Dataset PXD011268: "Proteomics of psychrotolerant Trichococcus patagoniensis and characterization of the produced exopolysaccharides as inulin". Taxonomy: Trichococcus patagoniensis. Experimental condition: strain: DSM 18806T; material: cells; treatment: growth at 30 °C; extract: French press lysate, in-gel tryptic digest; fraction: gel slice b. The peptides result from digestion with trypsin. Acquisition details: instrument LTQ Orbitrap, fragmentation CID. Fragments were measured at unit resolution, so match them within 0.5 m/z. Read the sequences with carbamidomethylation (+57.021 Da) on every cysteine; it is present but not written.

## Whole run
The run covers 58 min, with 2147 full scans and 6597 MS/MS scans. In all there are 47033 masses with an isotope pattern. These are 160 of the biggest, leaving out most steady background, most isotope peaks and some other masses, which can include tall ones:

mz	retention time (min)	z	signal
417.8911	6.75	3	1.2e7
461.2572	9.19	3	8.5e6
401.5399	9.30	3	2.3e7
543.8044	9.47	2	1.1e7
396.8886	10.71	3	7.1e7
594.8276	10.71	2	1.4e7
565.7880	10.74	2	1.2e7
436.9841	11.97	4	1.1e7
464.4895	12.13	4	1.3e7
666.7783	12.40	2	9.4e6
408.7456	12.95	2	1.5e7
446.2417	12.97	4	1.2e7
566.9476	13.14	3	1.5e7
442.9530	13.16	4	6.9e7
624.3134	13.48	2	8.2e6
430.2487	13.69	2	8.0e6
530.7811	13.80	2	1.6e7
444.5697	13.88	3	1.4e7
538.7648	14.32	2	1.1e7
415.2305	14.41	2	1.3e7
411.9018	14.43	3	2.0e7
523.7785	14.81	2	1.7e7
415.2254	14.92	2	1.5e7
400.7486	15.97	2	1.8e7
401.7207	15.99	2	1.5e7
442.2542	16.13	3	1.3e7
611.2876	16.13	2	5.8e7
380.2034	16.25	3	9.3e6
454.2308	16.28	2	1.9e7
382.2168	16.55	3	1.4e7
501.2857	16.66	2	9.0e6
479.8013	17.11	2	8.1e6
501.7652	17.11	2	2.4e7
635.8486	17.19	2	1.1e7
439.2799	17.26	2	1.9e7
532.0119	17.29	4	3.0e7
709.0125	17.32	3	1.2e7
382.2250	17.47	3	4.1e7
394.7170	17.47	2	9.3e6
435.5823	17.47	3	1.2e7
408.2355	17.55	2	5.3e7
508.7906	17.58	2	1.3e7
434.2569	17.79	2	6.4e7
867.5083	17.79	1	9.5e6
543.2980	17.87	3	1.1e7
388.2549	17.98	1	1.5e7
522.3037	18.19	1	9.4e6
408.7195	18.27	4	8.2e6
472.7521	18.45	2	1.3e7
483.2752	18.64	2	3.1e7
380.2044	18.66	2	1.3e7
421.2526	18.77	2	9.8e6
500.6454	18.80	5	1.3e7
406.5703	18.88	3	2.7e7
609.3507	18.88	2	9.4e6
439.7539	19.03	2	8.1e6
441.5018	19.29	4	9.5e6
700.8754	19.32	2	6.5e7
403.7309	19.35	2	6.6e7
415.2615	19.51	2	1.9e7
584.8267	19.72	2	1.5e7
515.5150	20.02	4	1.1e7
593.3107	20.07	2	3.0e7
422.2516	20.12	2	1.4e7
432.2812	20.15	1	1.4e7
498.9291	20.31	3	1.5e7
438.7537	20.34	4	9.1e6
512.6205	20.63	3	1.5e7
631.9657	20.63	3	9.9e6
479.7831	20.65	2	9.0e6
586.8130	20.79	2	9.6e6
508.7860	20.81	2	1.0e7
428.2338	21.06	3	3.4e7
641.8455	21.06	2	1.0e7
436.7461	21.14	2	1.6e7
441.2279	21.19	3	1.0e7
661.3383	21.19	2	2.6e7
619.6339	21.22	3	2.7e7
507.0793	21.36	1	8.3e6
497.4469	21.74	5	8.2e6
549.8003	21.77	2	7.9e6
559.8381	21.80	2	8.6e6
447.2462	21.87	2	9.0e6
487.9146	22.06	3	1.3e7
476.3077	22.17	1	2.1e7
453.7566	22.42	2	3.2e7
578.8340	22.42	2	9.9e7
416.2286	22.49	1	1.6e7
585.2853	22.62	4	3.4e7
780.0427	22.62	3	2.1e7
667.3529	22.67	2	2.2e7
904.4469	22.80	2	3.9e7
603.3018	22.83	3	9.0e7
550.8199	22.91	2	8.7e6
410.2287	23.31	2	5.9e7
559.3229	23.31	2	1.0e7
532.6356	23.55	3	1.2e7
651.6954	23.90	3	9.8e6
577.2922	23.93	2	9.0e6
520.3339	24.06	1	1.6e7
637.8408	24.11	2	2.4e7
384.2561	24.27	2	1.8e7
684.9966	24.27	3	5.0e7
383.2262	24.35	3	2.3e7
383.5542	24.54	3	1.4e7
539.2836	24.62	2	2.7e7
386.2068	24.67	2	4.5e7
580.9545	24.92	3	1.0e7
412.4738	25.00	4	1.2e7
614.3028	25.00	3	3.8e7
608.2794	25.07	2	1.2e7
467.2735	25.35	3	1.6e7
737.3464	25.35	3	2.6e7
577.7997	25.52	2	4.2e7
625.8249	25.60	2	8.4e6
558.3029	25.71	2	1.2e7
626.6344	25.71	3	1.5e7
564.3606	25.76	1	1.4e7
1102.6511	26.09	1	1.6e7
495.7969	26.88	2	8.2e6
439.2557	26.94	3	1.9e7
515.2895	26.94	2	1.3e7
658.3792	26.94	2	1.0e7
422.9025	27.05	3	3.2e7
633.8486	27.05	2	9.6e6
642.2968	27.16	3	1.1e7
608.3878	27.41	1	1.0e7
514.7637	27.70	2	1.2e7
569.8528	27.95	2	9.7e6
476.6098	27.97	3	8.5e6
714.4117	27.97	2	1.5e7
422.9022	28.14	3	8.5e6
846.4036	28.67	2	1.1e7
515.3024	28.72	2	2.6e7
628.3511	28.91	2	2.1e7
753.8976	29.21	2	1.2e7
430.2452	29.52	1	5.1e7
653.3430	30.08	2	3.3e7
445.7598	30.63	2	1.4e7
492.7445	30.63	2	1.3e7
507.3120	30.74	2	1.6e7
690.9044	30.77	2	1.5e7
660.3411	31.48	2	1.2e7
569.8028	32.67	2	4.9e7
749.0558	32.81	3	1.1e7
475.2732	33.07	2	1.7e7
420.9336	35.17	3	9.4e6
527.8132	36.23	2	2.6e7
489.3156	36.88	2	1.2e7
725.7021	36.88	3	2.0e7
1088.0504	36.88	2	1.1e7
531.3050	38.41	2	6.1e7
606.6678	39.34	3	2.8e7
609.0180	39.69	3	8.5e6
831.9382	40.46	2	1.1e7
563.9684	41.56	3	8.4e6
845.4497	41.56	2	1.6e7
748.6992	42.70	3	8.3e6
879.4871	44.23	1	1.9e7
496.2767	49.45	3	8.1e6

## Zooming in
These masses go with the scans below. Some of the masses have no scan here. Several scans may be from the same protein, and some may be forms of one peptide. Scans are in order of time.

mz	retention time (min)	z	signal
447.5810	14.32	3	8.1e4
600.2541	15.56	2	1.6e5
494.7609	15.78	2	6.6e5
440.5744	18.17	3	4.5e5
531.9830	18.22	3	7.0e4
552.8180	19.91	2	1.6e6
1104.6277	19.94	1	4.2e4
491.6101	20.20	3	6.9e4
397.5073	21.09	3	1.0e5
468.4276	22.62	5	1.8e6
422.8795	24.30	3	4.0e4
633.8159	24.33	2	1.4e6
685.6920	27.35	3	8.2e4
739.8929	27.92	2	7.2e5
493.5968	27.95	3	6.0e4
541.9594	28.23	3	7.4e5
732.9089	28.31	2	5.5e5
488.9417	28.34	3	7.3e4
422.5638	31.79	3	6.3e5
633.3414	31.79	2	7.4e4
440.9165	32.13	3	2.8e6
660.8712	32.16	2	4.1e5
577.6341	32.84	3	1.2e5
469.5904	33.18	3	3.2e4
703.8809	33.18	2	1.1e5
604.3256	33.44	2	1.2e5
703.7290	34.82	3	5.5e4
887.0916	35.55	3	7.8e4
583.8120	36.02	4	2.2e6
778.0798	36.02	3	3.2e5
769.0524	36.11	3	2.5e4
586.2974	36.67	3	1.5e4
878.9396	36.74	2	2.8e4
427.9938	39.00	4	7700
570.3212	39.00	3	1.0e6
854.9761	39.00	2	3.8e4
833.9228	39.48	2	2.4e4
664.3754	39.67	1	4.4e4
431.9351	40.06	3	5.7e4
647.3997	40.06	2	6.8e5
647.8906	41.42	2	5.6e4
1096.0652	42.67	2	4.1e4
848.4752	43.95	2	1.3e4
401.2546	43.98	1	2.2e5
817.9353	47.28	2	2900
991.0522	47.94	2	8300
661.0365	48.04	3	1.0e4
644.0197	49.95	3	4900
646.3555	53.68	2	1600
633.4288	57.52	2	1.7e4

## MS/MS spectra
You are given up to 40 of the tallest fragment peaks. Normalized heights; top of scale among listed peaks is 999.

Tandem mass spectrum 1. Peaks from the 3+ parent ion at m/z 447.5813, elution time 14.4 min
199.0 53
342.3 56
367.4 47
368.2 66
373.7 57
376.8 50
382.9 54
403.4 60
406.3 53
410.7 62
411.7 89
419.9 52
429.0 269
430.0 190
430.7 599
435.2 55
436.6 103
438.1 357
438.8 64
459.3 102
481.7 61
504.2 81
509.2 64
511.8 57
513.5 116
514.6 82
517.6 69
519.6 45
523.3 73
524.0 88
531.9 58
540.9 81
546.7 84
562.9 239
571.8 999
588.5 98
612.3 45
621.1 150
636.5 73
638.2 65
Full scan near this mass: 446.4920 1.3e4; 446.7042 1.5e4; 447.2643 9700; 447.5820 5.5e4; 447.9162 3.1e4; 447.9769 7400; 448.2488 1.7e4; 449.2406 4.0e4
Identified fragments: no ion series assigned
Likeliest peptide: no peptide assigned

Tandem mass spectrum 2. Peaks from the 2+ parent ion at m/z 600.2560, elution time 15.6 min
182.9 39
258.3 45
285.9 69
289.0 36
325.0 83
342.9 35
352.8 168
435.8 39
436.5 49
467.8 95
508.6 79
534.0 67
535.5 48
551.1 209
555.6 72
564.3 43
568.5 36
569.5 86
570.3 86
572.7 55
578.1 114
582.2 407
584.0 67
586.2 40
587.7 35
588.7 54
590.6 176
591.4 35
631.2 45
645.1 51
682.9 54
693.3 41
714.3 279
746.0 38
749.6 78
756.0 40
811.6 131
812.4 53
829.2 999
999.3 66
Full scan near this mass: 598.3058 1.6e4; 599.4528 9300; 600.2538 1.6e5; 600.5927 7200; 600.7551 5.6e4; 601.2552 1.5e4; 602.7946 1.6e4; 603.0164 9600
Identified fragments:
289.0: y2
551.1: y4
714.3: y5
829.2: y6
999.3: y8
534.0: y4-NH3
182.9: b2-H2O
631.2: b6-H2O
Likeliest peptide: EAGIDYDM[Oxidation]NR, probability 99%

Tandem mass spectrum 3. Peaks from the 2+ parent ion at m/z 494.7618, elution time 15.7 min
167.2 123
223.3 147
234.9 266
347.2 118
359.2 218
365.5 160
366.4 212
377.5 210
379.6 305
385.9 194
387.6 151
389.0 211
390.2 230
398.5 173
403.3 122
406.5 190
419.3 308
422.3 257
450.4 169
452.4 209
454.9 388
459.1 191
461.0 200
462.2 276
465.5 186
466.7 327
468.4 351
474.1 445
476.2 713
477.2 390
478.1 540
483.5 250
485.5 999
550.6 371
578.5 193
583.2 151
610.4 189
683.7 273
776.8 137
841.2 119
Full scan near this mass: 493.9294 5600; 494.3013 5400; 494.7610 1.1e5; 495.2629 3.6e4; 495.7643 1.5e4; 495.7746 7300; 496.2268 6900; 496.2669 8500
Identified fragments: no ion series assigned
Likeliest peptide: unknown

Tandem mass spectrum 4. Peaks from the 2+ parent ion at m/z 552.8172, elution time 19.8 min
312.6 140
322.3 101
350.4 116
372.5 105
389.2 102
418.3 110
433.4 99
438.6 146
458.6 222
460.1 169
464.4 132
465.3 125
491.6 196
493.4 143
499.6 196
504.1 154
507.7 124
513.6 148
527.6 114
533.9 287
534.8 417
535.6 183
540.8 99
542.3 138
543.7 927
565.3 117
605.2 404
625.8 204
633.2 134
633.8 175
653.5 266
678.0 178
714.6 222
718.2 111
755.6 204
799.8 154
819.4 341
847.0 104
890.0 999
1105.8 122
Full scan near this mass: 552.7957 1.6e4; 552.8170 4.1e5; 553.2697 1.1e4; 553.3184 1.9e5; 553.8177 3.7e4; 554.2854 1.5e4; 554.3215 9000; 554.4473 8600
Identified fragments:
504.1: y5
605.2: y6
718.2: y7
819.4: y8
890.0: y9
543.7: p-H2O^2
Likeliest peptide: TLATLTATGQK, probability 99%

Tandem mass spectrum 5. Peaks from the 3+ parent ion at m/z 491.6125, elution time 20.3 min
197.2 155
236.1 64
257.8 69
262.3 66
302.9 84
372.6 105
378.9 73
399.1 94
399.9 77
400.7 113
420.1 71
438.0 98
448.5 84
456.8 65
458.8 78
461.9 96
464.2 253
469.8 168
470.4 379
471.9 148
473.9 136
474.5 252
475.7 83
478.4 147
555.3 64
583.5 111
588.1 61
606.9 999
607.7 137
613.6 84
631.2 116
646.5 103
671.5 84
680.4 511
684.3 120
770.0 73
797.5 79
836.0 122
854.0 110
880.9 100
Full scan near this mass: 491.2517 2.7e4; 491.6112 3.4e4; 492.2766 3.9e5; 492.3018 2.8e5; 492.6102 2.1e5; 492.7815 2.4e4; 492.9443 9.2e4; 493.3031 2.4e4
Identified fragments:
378.9: y6^2
606.9: y10^2
680.4: y11^2
588.1: b5
671.5: y11-H2O^2
471.9: b8-H2O^2
Likeliest peptide: LM[Oxidation]DLVEKDIKPR, probability 90%

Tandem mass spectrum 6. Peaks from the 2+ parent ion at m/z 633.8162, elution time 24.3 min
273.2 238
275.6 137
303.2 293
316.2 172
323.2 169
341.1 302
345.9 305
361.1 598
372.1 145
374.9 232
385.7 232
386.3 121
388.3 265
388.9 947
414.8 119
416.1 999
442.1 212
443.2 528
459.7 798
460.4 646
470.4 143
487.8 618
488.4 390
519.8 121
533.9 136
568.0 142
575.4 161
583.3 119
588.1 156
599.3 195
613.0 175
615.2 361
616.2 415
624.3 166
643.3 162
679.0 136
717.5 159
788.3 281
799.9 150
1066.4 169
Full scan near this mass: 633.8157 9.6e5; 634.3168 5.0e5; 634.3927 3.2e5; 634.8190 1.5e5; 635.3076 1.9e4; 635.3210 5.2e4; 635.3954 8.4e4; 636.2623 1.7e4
Identified fragments:
588.1: y6
717.5: y7
788.3: y8
1066.4: y10
533.9: y10^2
316.2: b3
Likeliest peptide: VTDYAEIAEGAK, probability 90%

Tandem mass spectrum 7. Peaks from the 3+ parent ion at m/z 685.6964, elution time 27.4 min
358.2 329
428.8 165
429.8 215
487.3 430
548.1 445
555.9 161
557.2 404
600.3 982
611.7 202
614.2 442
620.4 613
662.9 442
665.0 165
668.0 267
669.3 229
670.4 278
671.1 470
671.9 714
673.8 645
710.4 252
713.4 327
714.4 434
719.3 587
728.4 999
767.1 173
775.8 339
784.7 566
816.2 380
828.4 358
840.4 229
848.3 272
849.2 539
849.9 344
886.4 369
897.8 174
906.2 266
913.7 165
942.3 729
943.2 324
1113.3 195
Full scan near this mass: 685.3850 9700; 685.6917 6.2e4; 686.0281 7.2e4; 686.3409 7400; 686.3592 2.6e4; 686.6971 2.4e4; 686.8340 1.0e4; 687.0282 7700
Identified fragments:
487.3: y4
600.3: y5
713.4: y6
828.4: y7
942.3: y8
620.4: y11^2
671.1: y12^2
816.2: b8
1113.3: b11
671.9: b13^2
728.4: b14^2
784.7: b15^2
358.2: y3 or b7^2
557.2: b5 or b11^2
614.2: b6 or b12^2
840.4: b16-H2O^2 or y16-H2O^2
849.2: b16^2 or y16^2
897.8: b17-H2O^2 or b17-NH3^2
943.2: y8+i
Likeliest peptide: LDEAKGTTPTVNDIIENPK, probability 99%

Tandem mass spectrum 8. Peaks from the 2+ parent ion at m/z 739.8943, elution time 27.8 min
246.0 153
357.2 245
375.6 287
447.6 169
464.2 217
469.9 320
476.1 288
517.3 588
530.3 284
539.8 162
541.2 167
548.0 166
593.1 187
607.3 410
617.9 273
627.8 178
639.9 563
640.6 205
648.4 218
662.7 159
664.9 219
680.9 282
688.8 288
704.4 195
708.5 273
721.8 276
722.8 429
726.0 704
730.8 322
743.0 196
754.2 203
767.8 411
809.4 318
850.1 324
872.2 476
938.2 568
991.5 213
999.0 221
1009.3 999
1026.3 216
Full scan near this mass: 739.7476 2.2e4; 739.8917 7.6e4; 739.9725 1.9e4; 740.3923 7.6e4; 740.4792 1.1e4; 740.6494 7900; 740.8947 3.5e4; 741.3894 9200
Identified fragments:
607.3: y5
708.5: y6
809.4: y7
938.2: y8
1009.3: y9
357.2: b3
541.2: b5
872.2: b8
754.2: b7-NH3
469.9: y8^2 or b4
730.8: p-H2O^2
Likeliest peptide: INEIAETTPYLSK, probability 99%

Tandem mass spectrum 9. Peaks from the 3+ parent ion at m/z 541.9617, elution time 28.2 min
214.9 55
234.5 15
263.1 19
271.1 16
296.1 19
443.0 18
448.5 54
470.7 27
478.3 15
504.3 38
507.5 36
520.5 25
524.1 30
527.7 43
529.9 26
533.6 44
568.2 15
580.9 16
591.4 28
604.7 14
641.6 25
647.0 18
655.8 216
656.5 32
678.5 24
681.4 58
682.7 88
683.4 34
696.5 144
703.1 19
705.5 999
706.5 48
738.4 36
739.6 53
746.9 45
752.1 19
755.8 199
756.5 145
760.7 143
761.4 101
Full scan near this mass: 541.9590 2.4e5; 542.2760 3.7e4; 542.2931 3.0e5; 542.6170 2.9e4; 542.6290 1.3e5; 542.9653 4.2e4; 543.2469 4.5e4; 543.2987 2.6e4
Identified fragments:
696.5: y5
591.4: y9^2
655.8: y10^2
705.5: y11^2
755.8: y12^2
739.6: b12^2
678.5: y5-H2O
Likeliest peptide: LTVEDLEKYRTEK, probability 99%

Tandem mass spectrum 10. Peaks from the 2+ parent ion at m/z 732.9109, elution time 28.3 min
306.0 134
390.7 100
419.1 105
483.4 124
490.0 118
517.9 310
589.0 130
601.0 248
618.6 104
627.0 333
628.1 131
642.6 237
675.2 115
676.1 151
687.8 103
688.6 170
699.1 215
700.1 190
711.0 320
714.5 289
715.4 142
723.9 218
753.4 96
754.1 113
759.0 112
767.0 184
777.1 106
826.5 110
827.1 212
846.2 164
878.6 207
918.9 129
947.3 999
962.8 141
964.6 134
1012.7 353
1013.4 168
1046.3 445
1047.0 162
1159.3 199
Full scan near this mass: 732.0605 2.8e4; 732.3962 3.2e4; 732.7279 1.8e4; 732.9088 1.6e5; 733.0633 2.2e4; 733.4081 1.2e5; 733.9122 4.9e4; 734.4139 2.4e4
Identified fragments:
846.2: y9
947.3: y10
1046.3: y11
1159.3: y12
306.0: b3
419.1: b4
517.9: b5
777.1: b8
601.0: b6-H2O
490.0: a5
759.0: y8 or b8-H2O
723.9: p-H2O^2
Likeliest peptide: YAALVTSANTGGVLK, probability 90%

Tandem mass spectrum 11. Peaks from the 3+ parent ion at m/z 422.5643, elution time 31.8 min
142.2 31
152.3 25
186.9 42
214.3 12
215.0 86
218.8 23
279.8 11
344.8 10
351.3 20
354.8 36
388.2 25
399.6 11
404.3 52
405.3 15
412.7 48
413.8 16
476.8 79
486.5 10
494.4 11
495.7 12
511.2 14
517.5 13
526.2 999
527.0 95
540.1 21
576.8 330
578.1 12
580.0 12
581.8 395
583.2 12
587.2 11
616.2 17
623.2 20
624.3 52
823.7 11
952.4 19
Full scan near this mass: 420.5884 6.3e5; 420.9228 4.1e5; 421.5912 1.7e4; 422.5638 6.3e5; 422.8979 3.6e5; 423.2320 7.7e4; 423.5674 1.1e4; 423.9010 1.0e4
Compared with scan 9, this peptide measures about 358.19 Da lighter. Moved by the same mass, divided by the ion's charge: scan 9's y10^2 to 476.8 (y7^2 here), y11^2 to 526.2 (y8^2 here), y12^2 to 576.8 (y9^2 here).
Identified fragments:
354.8: y5^2
476.8: y7^2
526.2: y8^2
576.8: y9^2
215.0: b2
540.1: b5-H2O
Likeliest peptide: LTVEDLEKYR, probability 99%

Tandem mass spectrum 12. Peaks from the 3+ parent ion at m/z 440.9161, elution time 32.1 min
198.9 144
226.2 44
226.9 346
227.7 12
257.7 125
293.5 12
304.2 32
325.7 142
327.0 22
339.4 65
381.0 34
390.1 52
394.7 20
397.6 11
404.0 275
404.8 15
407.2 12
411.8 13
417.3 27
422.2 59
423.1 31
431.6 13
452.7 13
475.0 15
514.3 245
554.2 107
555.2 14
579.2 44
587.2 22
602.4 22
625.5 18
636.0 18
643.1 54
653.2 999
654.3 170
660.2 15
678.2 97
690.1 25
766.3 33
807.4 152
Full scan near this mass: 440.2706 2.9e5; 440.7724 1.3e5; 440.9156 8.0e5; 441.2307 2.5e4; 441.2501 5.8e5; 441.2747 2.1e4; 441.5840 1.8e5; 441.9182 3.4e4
Identified fragments:
304.2: y2
417.3: y3
514.3: y4
257.7: y4^2
643.1: y5
587.2: y10^2
579.2: b5
678.2: b6
807.4: b7
404.0: b7^2
Likeliest peptide: FGKFVVEPLER, probability 99%

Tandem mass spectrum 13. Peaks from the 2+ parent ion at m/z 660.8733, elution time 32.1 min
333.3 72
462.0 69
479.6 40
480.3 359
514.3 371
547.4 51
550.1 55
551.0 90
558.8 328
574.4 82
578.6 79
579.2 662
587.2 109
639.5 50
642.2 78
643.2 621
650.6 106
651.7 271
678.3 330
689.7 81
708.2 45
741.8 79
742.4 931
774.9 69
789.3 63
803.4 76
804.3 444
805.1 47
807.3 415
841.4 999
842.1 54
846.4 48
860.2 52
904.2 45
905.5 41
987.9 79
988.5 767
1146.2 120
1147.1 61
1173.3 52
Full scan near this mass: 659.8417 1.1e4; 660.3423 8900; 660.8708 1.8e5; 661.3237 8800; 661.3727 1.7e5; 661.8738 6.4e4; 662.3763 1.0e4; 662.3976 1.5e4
The same neutral mass as scan 12, at another charge and at about the same time. Recurring here: scan 12's b5, b6, b7, y4, y5 and y10^2.
Identified fragments:
514.3: y4
643.2: y5
742.4: y6
841.4: y7
988.5: y8
558.8: y9^2
587.2: y10^2
333.3: b3
480.3: b4
579.2: b5
678.3: b6
807.3: b7
789.3: b7-H2O
651.7: p-H2O^2
Likeliest peptide: FGKFVVEPLER, probability 99%

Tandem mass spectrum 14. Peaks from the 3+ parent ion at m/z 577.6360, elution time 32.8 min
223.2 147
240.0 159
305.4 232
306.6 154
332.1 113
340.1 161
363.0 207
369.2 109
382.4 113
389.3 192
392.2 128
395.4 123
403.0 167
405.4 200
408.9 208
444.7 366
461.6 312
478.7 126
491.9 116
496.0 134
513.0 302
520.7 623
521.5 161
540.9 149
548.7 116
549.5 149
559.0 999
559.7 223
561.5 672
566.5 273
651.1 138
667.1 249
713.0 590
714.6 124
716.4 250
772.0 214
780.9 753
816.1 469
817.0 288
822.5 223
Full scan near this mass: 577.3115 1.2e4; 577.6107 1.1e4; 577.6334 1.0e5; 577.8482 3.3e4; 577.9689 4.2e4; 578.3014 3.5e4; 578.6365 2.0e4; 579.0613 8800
Identified fragments:
667.1: y12^2
716.4: y13^2
780.9: y14^2
520.7: b11^2 or y14^3
559.0: y15^3 or y10^2
Likeliest peptide: GNQVTNAAGLIKEEMR, probability 55%; else something unlisted, probability 45%

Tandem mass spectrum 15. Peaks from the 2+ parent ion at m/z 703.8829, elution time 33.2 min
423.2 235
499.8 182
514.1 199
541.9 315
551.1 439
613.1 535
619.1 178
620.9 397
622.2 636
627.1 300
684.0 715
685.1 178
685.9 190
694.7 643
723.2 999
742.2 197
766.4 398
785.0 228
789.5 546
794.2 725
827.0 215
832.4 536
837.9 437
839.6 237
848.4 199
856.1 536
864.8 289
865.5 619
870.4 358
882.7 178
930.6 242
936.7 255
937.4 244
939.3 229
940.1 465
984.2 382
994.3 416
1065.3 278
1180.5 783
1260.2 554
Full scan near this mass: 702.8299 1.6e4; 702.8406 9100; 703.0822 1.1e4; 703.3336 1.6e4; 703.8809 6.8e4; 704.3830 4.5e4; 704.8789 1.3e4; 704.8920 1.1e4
Identified fragments:
423.2: y3
551.1: y4
622.2: y5
723.2: y6
794.2: y7
865.5: y8
994.3: y9
1065.3: y10
1180.5: y11
541.9: b5
613.1: b6
684.0: b7
785.0: b8
856.1: b9
984.2: b10
1260.2: b12
514.1: a5
694.7: p-H2O^2
685.1: b7+i
Likeliest peptide: ILDAEAATAQYLK, probability 99%

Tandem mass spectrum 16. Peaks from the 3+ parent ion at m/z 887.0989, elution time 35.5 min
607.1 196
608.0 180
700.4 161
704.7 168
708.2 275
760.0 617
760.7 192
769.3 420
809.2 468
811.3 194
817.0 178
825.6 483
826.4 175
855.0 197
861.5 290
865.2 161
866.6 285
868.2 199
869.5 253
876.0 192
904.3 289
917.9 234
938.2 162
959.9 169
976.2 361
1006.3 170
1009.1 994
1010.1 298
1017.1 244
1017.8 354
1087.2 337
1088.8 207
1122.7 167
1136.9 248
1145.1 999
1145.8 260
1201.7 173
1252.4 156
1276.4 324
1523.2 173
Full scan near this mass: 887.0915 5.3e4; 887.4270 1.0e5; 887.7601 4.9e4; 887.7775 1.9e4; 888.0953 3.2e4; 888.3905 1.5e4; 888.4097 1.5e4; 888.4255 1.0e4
Against scan 8, this peptide measures about 1180.50 Da heavier. Shared peaks include that scan's y5, y6, y7, y8 and y9.
Identified fragments:
607.1: y5
708.2: y6
809.2: y7
938.2: y8
1009.1: y9
1006.3: y17^2
1087.2: y18^2
1145.1: y19^2
1201.7: y20^2
704.7: b12^2
769.3: b13^2
825.6: b14^2
861.5: b15^2
976.2: b17^2
1276.4: b11-H2O
1017.8: b18-H2O^2
1010.1: y9+i
Likeliest peptide: EAGIDYDM[Oxidation]NRINEIAETTPYLSK, probability 99%

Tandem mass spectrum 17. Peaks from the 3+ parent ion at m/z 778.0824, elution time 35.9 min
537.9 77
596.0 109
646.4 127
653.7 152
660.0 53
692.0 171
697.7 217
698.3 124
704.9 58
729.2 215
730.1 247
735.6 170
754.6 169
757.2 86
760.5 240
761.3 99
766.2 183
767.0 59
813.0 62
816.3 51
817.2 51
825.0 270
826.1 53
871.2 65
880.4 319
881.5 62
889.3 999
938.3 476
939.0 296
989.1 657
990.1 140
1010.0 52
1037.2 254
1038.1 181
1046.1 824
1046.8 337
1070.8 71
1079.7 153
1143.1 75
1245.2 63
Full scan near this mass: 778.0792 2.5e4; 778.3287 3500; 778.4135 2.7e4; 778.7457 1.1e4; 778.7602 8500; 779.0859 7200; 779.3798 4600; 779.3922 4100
Identified fragments:
646.4: y5
596.0: y10^2
653.7: y11^2
760.5: y13^2
825.0: y14^2
889.3: y15^2
938.3: y16^2
989.1: y17^2
660.0: y17^3
1046.1: y18^2
754.6: y20^3
1079.7: b20^2
1037.2: y18-H2O^2
1070.8: b20-H2O^2
Likeliest peptide: AGINTVQELTDKSEAEMIKVR, probability 99%

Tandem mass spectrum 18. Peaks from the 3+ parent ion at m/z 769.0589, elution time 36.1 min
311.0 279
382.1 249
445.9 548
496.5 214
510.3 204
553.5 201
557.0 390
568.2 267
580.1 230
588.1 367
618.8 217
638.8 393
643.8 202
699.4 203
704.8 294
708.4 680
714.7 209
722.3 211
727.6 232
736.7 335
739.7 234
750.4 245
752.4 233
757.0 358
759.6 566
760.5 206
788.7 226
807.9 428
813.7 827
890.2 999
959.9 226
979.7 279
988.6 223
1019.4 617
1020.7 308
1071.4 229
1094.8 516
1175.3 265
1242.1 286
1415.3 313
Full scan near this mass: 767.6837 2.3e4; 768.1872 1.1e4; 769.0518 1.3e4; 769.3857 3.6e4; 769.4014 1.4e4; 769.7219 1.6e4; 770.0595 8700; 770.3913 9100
Identified fragments:
890.2: y8
445.9: y8^2
1019.4: y9
510.3: y9^2
1175.3: y11
588.1: y11^2
643.8: b12^2
1415.3: b13
708.4: b13^2
757.0: b14^2
382.1: b4-H2O
699.4: b13-H2O^2
1071.4: b20-NH3^2 or b20-H2O^2
Likeliest peptide: TGKLFAYEGYGVEPDVM[Oxidation]TLAK, probability 90%

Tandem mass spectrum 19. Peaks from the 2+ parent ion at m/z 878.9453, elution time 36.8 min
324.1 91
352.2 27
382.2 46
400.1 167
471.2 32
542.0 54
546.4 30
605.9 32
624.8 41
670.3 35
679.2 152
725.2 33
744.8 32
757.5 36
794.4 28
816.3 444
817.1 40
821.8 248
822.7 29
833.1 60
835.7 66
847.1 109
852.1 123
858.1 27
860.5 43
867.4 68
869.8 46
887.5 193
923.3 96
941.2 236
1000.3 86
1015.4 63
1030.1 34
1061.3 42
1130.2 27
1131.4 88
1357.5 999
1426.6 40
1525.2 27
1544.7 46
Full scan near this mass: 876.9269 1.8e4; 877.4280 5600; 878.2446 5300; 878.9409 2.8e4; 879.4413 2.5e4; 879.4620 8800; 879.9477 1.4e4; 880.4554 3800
Identified fragments:
816.3: y8
887.5: y9
1000.3: y10
1131.4: y11
1357.5: y13
679.2: y13^2
744.8: y14^2
821.8: y16^2
400.1: b5
941.2: b10
1426.6: b15
670.3: y13-H2O^2
852.1: b9-H2O
923.3: b10-H2O
869.8: p-H2O^2
817.1: y8+i
Likeliest peptide: GGPGMPEMLAPTSSIVGR, probability 90%

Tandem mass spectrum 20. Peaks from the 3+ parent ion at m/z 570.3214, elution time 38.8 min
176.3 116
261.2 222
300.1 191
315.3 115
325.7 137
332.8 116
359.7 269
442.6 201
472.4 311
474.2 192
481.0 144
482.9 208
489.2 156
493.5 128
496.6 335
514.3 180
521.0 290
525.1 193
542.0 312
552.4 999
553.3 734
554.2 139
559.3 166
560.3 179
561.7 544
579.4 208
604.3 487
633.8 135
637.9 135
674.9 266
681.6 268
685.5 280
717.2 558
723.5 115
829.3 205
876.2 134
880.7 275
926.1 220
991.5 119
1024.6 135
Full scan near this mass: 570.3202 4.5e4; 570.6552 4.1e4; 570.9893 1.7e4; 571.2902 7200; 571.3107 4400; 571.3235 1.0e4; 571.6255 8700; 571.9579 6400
Identified fragments:
604.3: y5
717.2: y6
514.3: y8^2
829.3: b8
496.6: b9^2
332.8: b7-H2O^2
723.5: b13-H2O^2
Likeliest peptide: VTKPQGAFYLFPNVK, probability 90%

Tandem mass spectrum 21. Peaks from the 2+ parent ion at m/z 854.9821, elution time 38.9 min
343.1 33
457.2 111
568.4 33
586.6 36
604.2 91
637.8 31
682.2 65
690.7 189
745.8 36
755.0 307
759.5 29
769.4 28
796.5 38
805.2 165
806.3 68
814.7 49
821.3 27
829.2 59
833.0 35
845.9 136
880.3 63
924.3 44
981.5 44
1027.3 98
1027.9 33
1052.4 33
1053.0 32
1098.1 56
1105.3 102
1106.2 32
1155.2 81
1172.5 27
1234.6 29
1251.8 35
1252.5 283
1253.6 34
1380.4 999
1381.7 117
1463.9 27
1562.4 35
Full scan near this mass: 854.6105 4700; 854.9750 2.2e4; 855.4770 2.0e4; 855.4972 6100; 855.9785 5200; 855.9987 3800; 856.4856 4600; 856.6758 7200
Identified fragments:
457.2: y4
604.2: y5
880.3: y7
1027.3: y8
1155.2: y10
1380.4: y12
690.7: y12^2
755.0: y13^2
805.2: y14^2
682.2: b7
829.2: b8
1105.3: b10
1252.5: b11
1234.6: b11-H2O
845.9: p-H2O^2
1106.2: b10+i
1253.6: b11+i
Likeliest peptide: VTKPQGAFYLFPNVK, probability 99%

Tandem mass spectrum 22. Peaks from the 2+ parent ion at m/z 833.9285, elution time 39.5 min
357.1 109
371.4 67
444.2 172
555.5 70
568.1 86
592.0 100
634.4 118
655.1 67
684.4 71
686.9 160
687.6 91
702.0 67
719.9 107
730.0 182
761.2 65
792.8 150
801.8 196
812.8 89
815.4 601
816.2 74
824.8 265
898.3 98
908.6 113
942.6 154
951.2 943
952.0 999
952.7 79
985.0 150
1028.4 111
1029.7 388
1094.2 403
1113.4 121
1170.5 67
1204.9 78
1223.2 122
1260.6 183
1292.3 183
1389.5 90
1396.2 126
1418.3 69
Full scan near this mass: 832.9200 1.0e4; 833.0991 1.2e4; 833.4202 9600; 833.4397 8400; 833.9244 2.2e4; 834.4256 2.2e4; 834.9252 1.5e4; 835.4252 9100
Identified fragments:
357.1: y3
444.2: y4
898.3: y8
1113.4: y10
1260.6: y11
1223.2: b11
1292.3: b12-H2O
1389.5: b13-H2O
824.8: p-H2O^2
Likeliest peptide: M[Oxidation]TSAM[Oxidation]QSLDLLSPLK, probability 90%

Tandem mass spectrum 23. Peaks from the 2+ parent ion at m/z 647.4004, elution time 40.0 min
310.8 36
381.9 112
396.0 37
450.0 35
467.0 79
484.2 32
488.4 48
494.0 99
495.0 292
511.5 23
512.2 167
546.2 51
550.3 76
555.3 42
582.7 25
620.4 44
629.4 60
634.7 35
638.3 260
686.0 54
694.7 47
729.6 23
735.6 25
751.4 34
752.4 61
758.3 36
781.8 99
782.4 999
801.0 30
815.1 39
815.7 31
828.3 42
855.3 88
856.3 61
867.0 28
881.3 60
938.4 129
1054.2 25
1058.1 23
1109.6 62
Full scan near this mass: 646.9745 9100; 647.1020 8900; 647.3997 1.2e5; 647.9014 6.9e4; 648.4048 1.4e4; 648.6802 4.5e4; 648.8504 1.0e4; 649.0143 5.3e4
Identified fragments:
782.4: y8
938.4: y10
1109.6: y12
512.2: b6
396.0: b5-NH3
494.0: b6-H2O
495.0: b6-NH3
484.2: a6
751.4: a9
638.3: p-H2O^2
Likeliest peptide: ALGNGVPIGALLAK, probability 90%

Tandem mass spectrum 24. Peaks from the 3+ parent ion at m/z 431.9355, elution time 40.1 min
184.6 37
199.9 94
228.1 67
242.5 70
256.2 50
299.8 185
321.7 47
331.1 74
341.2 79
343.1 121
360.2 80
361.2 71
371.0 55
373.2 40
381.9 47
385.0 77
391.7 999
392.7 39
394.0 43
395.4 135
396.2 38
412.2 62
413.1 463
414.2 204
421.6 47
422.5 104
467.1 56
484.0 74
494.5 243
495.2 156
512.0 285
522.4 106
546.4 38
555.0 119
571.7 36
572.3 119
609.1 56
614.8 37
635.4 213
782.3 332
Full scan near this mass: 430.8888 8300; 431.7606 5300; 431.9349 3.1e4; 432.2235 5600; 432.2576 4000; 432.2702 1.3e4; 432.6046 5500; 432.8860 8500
Identified fragments:
331.1: y3
572.3: y6
343.1: y7^2
782.3: y8
391.7: y8^2
413.1: b5
512.0: b6
199.9: y2-H2O
555.0: y12^2 or y6-NH3
Likeliest peptide: ALGNGVPIGALLAK, probability 99%

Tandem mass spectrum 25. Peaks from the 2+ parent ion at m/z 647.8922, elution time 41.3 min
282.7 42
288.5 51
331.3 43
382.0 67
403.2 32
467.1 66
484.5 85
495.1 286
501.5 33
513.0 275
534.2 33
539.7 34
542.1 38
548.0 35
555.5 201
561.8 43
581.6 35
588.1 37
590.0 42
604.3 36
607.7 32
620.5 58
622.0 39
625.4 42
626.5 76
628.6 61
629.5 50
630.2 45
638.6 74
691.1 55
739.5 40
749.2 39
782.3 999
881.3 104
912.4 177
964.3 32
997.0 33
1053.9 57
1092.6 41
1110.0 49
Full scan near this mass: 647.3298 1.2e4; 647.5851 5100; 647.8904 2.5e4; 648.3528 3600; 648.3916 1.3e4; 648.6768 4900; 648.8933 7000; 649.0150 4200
Identified fragments:
331.3: y3
782.3: y8
881.3: y9
555.5: y12^2
513.0: b6
964.3: b11
495.1: b6-H2O
Likeliest peptide: ALGN[Deamidated]GVPIGALLAK, probability 65%; else something unlisted, probability 35%

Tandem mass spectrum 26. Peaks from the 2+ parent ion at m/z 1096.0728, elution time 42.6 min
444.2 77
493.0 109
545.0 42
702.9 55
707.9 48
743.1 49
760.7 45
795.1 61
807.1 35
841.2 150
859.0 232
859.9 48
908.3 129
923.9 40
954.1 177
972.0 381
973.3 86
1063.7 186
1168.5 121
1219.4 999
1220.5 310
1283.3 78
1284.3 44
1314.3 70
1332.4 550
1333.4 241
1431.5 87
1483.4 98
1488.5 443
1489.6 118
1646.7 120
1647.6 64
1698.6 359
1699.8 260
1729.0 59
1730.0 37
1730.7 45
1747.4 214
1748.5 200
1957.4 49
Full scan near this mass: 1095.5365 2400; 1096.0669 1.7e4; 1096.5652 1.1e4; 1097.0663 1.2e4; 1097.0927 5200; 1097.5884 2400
Identified fragments:
444.2: y4
545.0: y5
707.9: y6
908.3: y8
1219.4: y11
1332.4: y12
1431.5: y13
1488.5: y14
1698.6: y16
493.0: b4
702.9: b6
859.0: b8
972.0: b9
1168.5: b11
1283.3: b12
1483.4: b14
1646.7: b15
1747.4: b16
1314.3: y12-H2O
743.1: b7-NH3
841.2: b8-H2O
954.1: b9-H2O
859.9: b8+i
1220.5: y11+i
1284.3: b12+i
1333.4: y12+i
1489.6: y14+i
1647.6: b15+i
1748.5: b16+i
Likeliest peptide: TEDM[Oxidation]PIGVLPVDSIYTPISK, probability 99%

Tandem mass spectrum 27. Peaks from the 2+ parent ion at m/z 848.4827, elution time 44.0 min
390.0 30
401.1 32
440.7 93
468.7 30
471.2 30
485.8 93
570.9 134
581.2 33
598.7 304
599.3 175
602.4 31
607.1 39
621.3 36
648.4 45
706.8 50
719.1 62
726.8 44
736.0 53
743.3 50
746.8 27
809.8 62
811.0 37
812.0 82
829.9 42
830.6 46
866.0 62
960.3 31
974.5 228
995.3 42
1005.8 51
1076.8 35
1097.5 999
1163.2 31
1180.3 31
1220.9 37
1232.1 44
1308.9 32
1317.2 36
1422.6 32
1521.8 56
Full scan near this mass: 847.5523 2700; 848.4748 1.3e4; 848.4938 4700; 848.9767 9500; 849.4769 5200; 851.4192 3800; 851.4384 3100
Identified fragments:
1097.5: y10
599.3: b5
995.3: b9
1422.6: b13
1521.8: b14
581.2: b5-H2O
Likeliest peptide: ILQMIPGLENAEIVR, probability 90%

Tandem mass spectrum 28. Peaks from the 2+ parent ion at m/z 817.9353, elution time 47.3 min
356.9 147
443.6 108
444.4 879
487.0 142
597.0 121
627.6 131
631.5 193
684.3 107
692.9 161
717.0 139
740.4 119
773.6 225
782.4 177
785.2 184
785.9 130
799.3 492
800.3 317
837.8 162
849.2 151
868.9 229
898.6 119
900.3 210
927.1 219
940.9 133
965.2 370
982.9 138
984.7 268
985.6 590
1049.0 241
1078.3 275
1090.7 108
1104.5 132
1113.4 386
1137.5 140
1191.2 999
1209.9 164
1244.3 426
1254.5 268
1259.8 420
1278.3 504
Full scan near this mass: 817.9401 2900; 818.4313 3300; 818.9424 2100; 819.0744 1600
Against scan 22, the neutral mass is about 31.99 Da lighter. The peaks in common include scan 22's y3 and y10. Moved by the same mass: that scan's b11 to 1191.2.
Identified fragments:
356.9: y3
785.2: y7
985.6: y9
1113.4: y10
1244.3: y11
965.2: b9
1078.3: b10
1191.2: b11
1278.3: b12
Likeliest peptide: MTSAMQSLDLLSPLK, probability 99%

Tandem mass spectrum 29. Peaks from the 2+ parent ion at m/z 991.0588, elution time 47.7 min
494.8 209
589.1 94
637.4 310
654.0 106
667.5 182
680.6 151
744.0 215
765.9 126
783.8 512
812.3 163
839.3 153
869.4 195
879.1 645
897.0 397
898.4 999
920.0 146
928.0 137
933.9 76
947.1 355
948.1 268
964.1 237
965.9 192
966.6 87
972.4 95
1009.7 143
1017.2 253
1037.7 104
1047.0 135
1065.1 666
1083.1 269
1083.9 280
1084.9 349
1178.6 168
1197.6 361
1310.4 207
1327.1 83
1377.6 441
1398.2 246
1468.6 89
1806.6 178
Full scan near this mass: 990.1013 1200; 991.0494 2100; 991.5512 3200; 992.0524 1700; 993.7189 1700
Identified fragments:
589.1: y5
898.4: y8
1084.9: y10
1197.6: y11
1468.6: y14
920.0: y18^2
869.4: y17^2 or a10
Likeliest peptide: AATPTAAAELSVPVLSDVIR, probability 99%

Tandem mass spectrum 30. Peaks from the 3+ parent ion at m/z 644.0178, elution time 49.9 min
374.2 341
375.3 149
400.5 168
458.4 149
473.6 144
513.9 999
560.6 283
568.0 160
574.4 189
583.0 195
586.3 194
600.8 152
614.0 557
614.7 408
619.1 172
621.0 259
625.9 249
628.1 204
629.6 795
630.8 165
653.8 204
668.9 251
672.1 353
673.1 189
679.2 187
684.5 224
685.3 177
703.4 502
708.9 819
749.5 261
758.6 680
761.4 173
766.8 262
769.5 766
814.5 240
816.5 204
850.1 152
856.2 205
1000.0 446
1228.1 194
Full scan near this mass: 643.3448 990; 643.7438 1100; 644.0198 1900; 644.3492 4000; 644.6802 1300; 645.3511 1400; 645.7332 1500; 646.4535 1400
Identified fragments:
374.2: y3
574.4: y5
703.4: y6
816.5: y7
586.3: y10^2
629.6: y11^2
708.9: y13^2
758.6: y14^2
614.7: b12^2
679.2: b13^2
814.5: b16^2
621.0: y11-H2O^2
749.5: y14-H2O^2
Likeliest peptide: ISDVVSASLQNIESLAQR, probability 99%

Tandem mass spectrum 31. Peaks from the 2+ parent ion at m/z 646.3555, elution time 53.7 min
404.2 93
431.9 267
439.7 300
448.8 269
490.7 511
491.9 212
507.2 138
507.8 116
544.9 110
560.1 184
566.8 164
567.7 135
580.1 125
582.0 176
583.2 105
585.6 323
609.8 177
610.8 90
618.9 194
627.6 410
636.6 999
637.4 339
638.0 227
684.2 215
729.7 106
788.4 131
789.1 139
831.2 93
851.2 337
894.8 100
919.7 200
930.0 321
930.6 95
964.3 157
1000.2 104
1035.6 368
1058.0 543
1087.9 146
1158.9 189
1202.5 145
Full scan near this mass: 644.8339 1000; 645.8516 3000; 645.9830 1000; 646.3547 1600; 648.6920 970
Identified fragments:
851.2: y7
964.3: y8
1035.6: y9
684.2: b7
831.2: b8
1202.5: y11-NH3
636.6: p-H2O^2
Likeliest peptide: ALAALDEFVQTI via the M+1 peak, probability 98%

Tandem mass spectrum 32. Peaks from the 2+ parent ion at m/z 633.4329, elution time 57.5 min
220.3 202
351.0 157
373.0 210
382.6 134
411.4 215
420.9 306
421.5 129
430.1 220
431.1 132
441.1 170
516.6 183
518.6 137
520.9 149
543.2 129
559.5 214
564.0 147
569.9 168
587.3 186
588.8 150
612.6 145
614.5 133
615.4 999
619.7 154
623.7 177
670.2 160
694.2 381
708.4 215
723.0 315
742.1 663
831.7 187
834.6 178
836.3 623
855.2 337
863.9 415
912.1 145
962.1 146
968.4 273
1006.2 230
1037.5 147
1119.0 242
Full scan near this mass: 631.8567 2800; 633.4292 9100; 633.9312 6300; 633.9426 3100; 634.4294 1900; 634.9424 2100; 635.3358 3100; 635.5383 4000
Identified fragments:
373.0: y3
430.1: y4
543.2: y5
742.1: y7
855.2: y8
968.4: y9
836.3: b8
Likeliest peptide: ALLLLQAIGLIK, probability 99%

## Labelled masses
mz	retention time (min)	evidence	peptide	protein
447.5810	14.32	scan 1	unassigned	-
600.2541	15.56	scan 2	EAGIDYDM[Oxidation]NR	ilvD
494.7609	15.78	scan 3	unassigned	-
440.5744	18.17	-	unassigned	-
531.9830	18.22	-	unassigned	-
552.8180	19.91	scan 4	TLATLTATGQK	argD
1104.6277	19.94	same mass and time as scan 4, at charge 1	TLATLTATGQK	argD
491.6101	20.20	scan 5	LM[Oxidation]DLVEKDIKPR	ilvD
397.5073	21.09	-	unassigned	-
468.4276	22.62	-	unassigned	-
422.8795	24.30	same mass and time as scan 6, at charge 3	VTDYAEIAEGAK	Lipoprotein (A0A2T5IF23)
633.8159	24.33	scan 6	VTDYAEIAEGAK	Lipoprotein (A0A2T5IF23)
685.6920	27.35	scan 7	LDEAKGTTPTVNDIIENPK	Lipoprotein (A0A2T5IF23)
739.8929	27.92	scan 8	INEIAETTPYLSK	ilvD
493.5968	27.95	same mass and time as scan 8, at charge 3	INEIAETTPYLSK	ilvD
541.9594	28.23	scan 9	LTVEDLEKYRTEK	Aminotransferase (A0A2T5ILL0)
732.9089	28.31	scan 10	YAALVTSANTGGVLK	ilvD
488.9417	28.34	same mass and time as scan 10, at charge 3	YAALVTSANTGGVLK	ilvD
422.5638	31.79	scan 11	LTVEDLEKYR	Aminotransferase (A0A2T5ILL0)
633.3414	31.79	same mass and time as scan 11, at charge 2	LTVEDLEKYR	Aminotransferase (A0A2T5ILL0)
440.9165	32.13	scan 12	FGKFVVEPLER	rpoA
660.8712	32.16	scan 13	FGKFVVEPLER	rpoA
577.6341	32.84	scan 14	GNQVTNAAGLIKEEMR (uncertain)	trmFO, if the peptide is right
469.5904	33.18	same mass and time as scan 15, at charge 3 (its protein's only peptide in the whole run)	ILDAEAATAQYLK	Phosphohistidine phosphatase SixA (A0A2T5IJW8) (rests on one peptide)
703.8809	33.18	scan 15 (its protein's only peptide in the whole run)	ILDAEAATAQYLK	Phosphohistidine phosphatase SixA (A0A2T5IJW8) (rests on one peptide)
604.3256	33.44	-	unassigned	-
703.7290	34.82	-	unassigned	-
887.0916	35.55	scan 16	EAGIDYDM[Oxidation]NRINEIAETTPYLSK	ilvD
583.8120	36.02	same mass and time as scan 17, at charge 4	AGINTVQELTDKSEAEMIKVR	rpoA
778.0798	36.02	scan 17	AGINTVQELTDKSEAEMIKVR	rpoA
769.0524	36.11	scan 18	TGKLFAYEGYGVEPDVM[Oxidation]TLAK	argD
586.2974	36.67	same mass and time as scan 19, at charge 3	GGPGMPEMLAPTSSIVGR	ilvD
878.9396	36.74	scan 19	GGPGMPEMLAPTSSIVGR	ilvD
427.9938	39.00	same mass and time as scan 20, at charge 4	VTKPQGAFYLFPNVK	Aminotransferase (A0A2T5ILL0)
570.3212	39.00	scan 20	VTKPQGAFYLFPNVK	Aminotransferase (A0A2T5ILL0)
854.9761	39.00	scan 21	VTKPQGAFYLFPNVK	Aminotransferase (A0A2T5ILL0)
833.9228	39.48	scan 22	M[Oxidation]TSAM[Oxidation]QSLDLLSPLK	xseA
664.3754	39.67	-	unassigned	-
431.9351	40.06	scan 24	ALGNGVPIGALLAK	argD
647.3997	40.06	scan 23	ALGNGVPIGALLAK	argD
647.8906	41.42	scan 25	ALGN[Deamidated]GVPIGALLAK (uncertain)	argD, if the peptide is right
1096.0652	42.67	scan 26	TEDM[Oxidation]PIGVLPVDSIYTPISK	rpoA
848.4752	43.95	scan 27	ILQMIPGLENAEIVR	trmFO
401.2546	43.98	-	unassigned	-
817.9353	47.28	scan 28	MTSAMQSLDLLSPLK	xseA
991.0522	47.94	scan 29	AATPTAAAELSVPVLSDVIR	xseA
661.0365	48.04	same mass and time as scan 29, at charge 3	AATPTAAAELSVPVLSDVIR	xseA
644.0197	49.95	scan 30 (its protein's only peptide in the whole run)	ISDVVSASLQNIESLAQR	Replicative DNA helicase (A0A2T5IIJ9) (rests on one peptide)
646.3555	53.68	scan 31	ALAALDEFVQTI via the M+1 peak	trmFO
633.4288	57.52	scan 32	ALLLLQAIGLIK	Lipoprotein (A0A2T5IF23)

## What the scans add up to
- Scans 2, 5, 8, 10, 16 and 19: 6 peptides of Dihydroxy-acid dehydratase (ilvD, A0A2T5IPE6). These scans cover residues 238-249, 283-305, 439-456 and 541-555 of its 565 residues.
- Scans 4, 18, 23 and 24: 3 peptides of Acetylornithine aminotransferase (argD, A0A2T5IIL7). These scans cover residues 142-152 and 232-266 of its 398 residues. Scan 25 may belong here too.
- Scans 6, 7 and 32: 3 peptides of Lipoprotein (C8U37_11719, A0A2T5IF23). These scans cover residues 129-140 and 153-183 of its 284 residues.
- Scans 9, 11, 20 and 21: 3 peptides of Aminotransferase (C8U37_10782, A0A2T5ILL0). These scans cover residues 153-165 and 317-331 of its 396 residues.
- Scans 12, 13, 17 and 26: 3 peptides of DNA-directed RNA polymerase subunit alpha (rpoA, A0A2T5IP77). These scans cover residues 20-30, 156-175 and 269-289 of its 314 residues.
- Scans 22, 28 and 29: 2 peptides of Exodeoxyribonuclease 7 large subunit (xseA, A0A2T5IKH0). These scans cover residues 249-268 and 382-396 of its 444 residues.
- Scans 27 and 31: 2 peptides of Methylenetetrahydrofolate--tRNA-(uracil-5-)-methyltransferase TrmFO (trmFO, A0A2T5IKV3). These scans cover residues 292-306 and 425-436 of its 436 residues. Scan 14 may belong here too.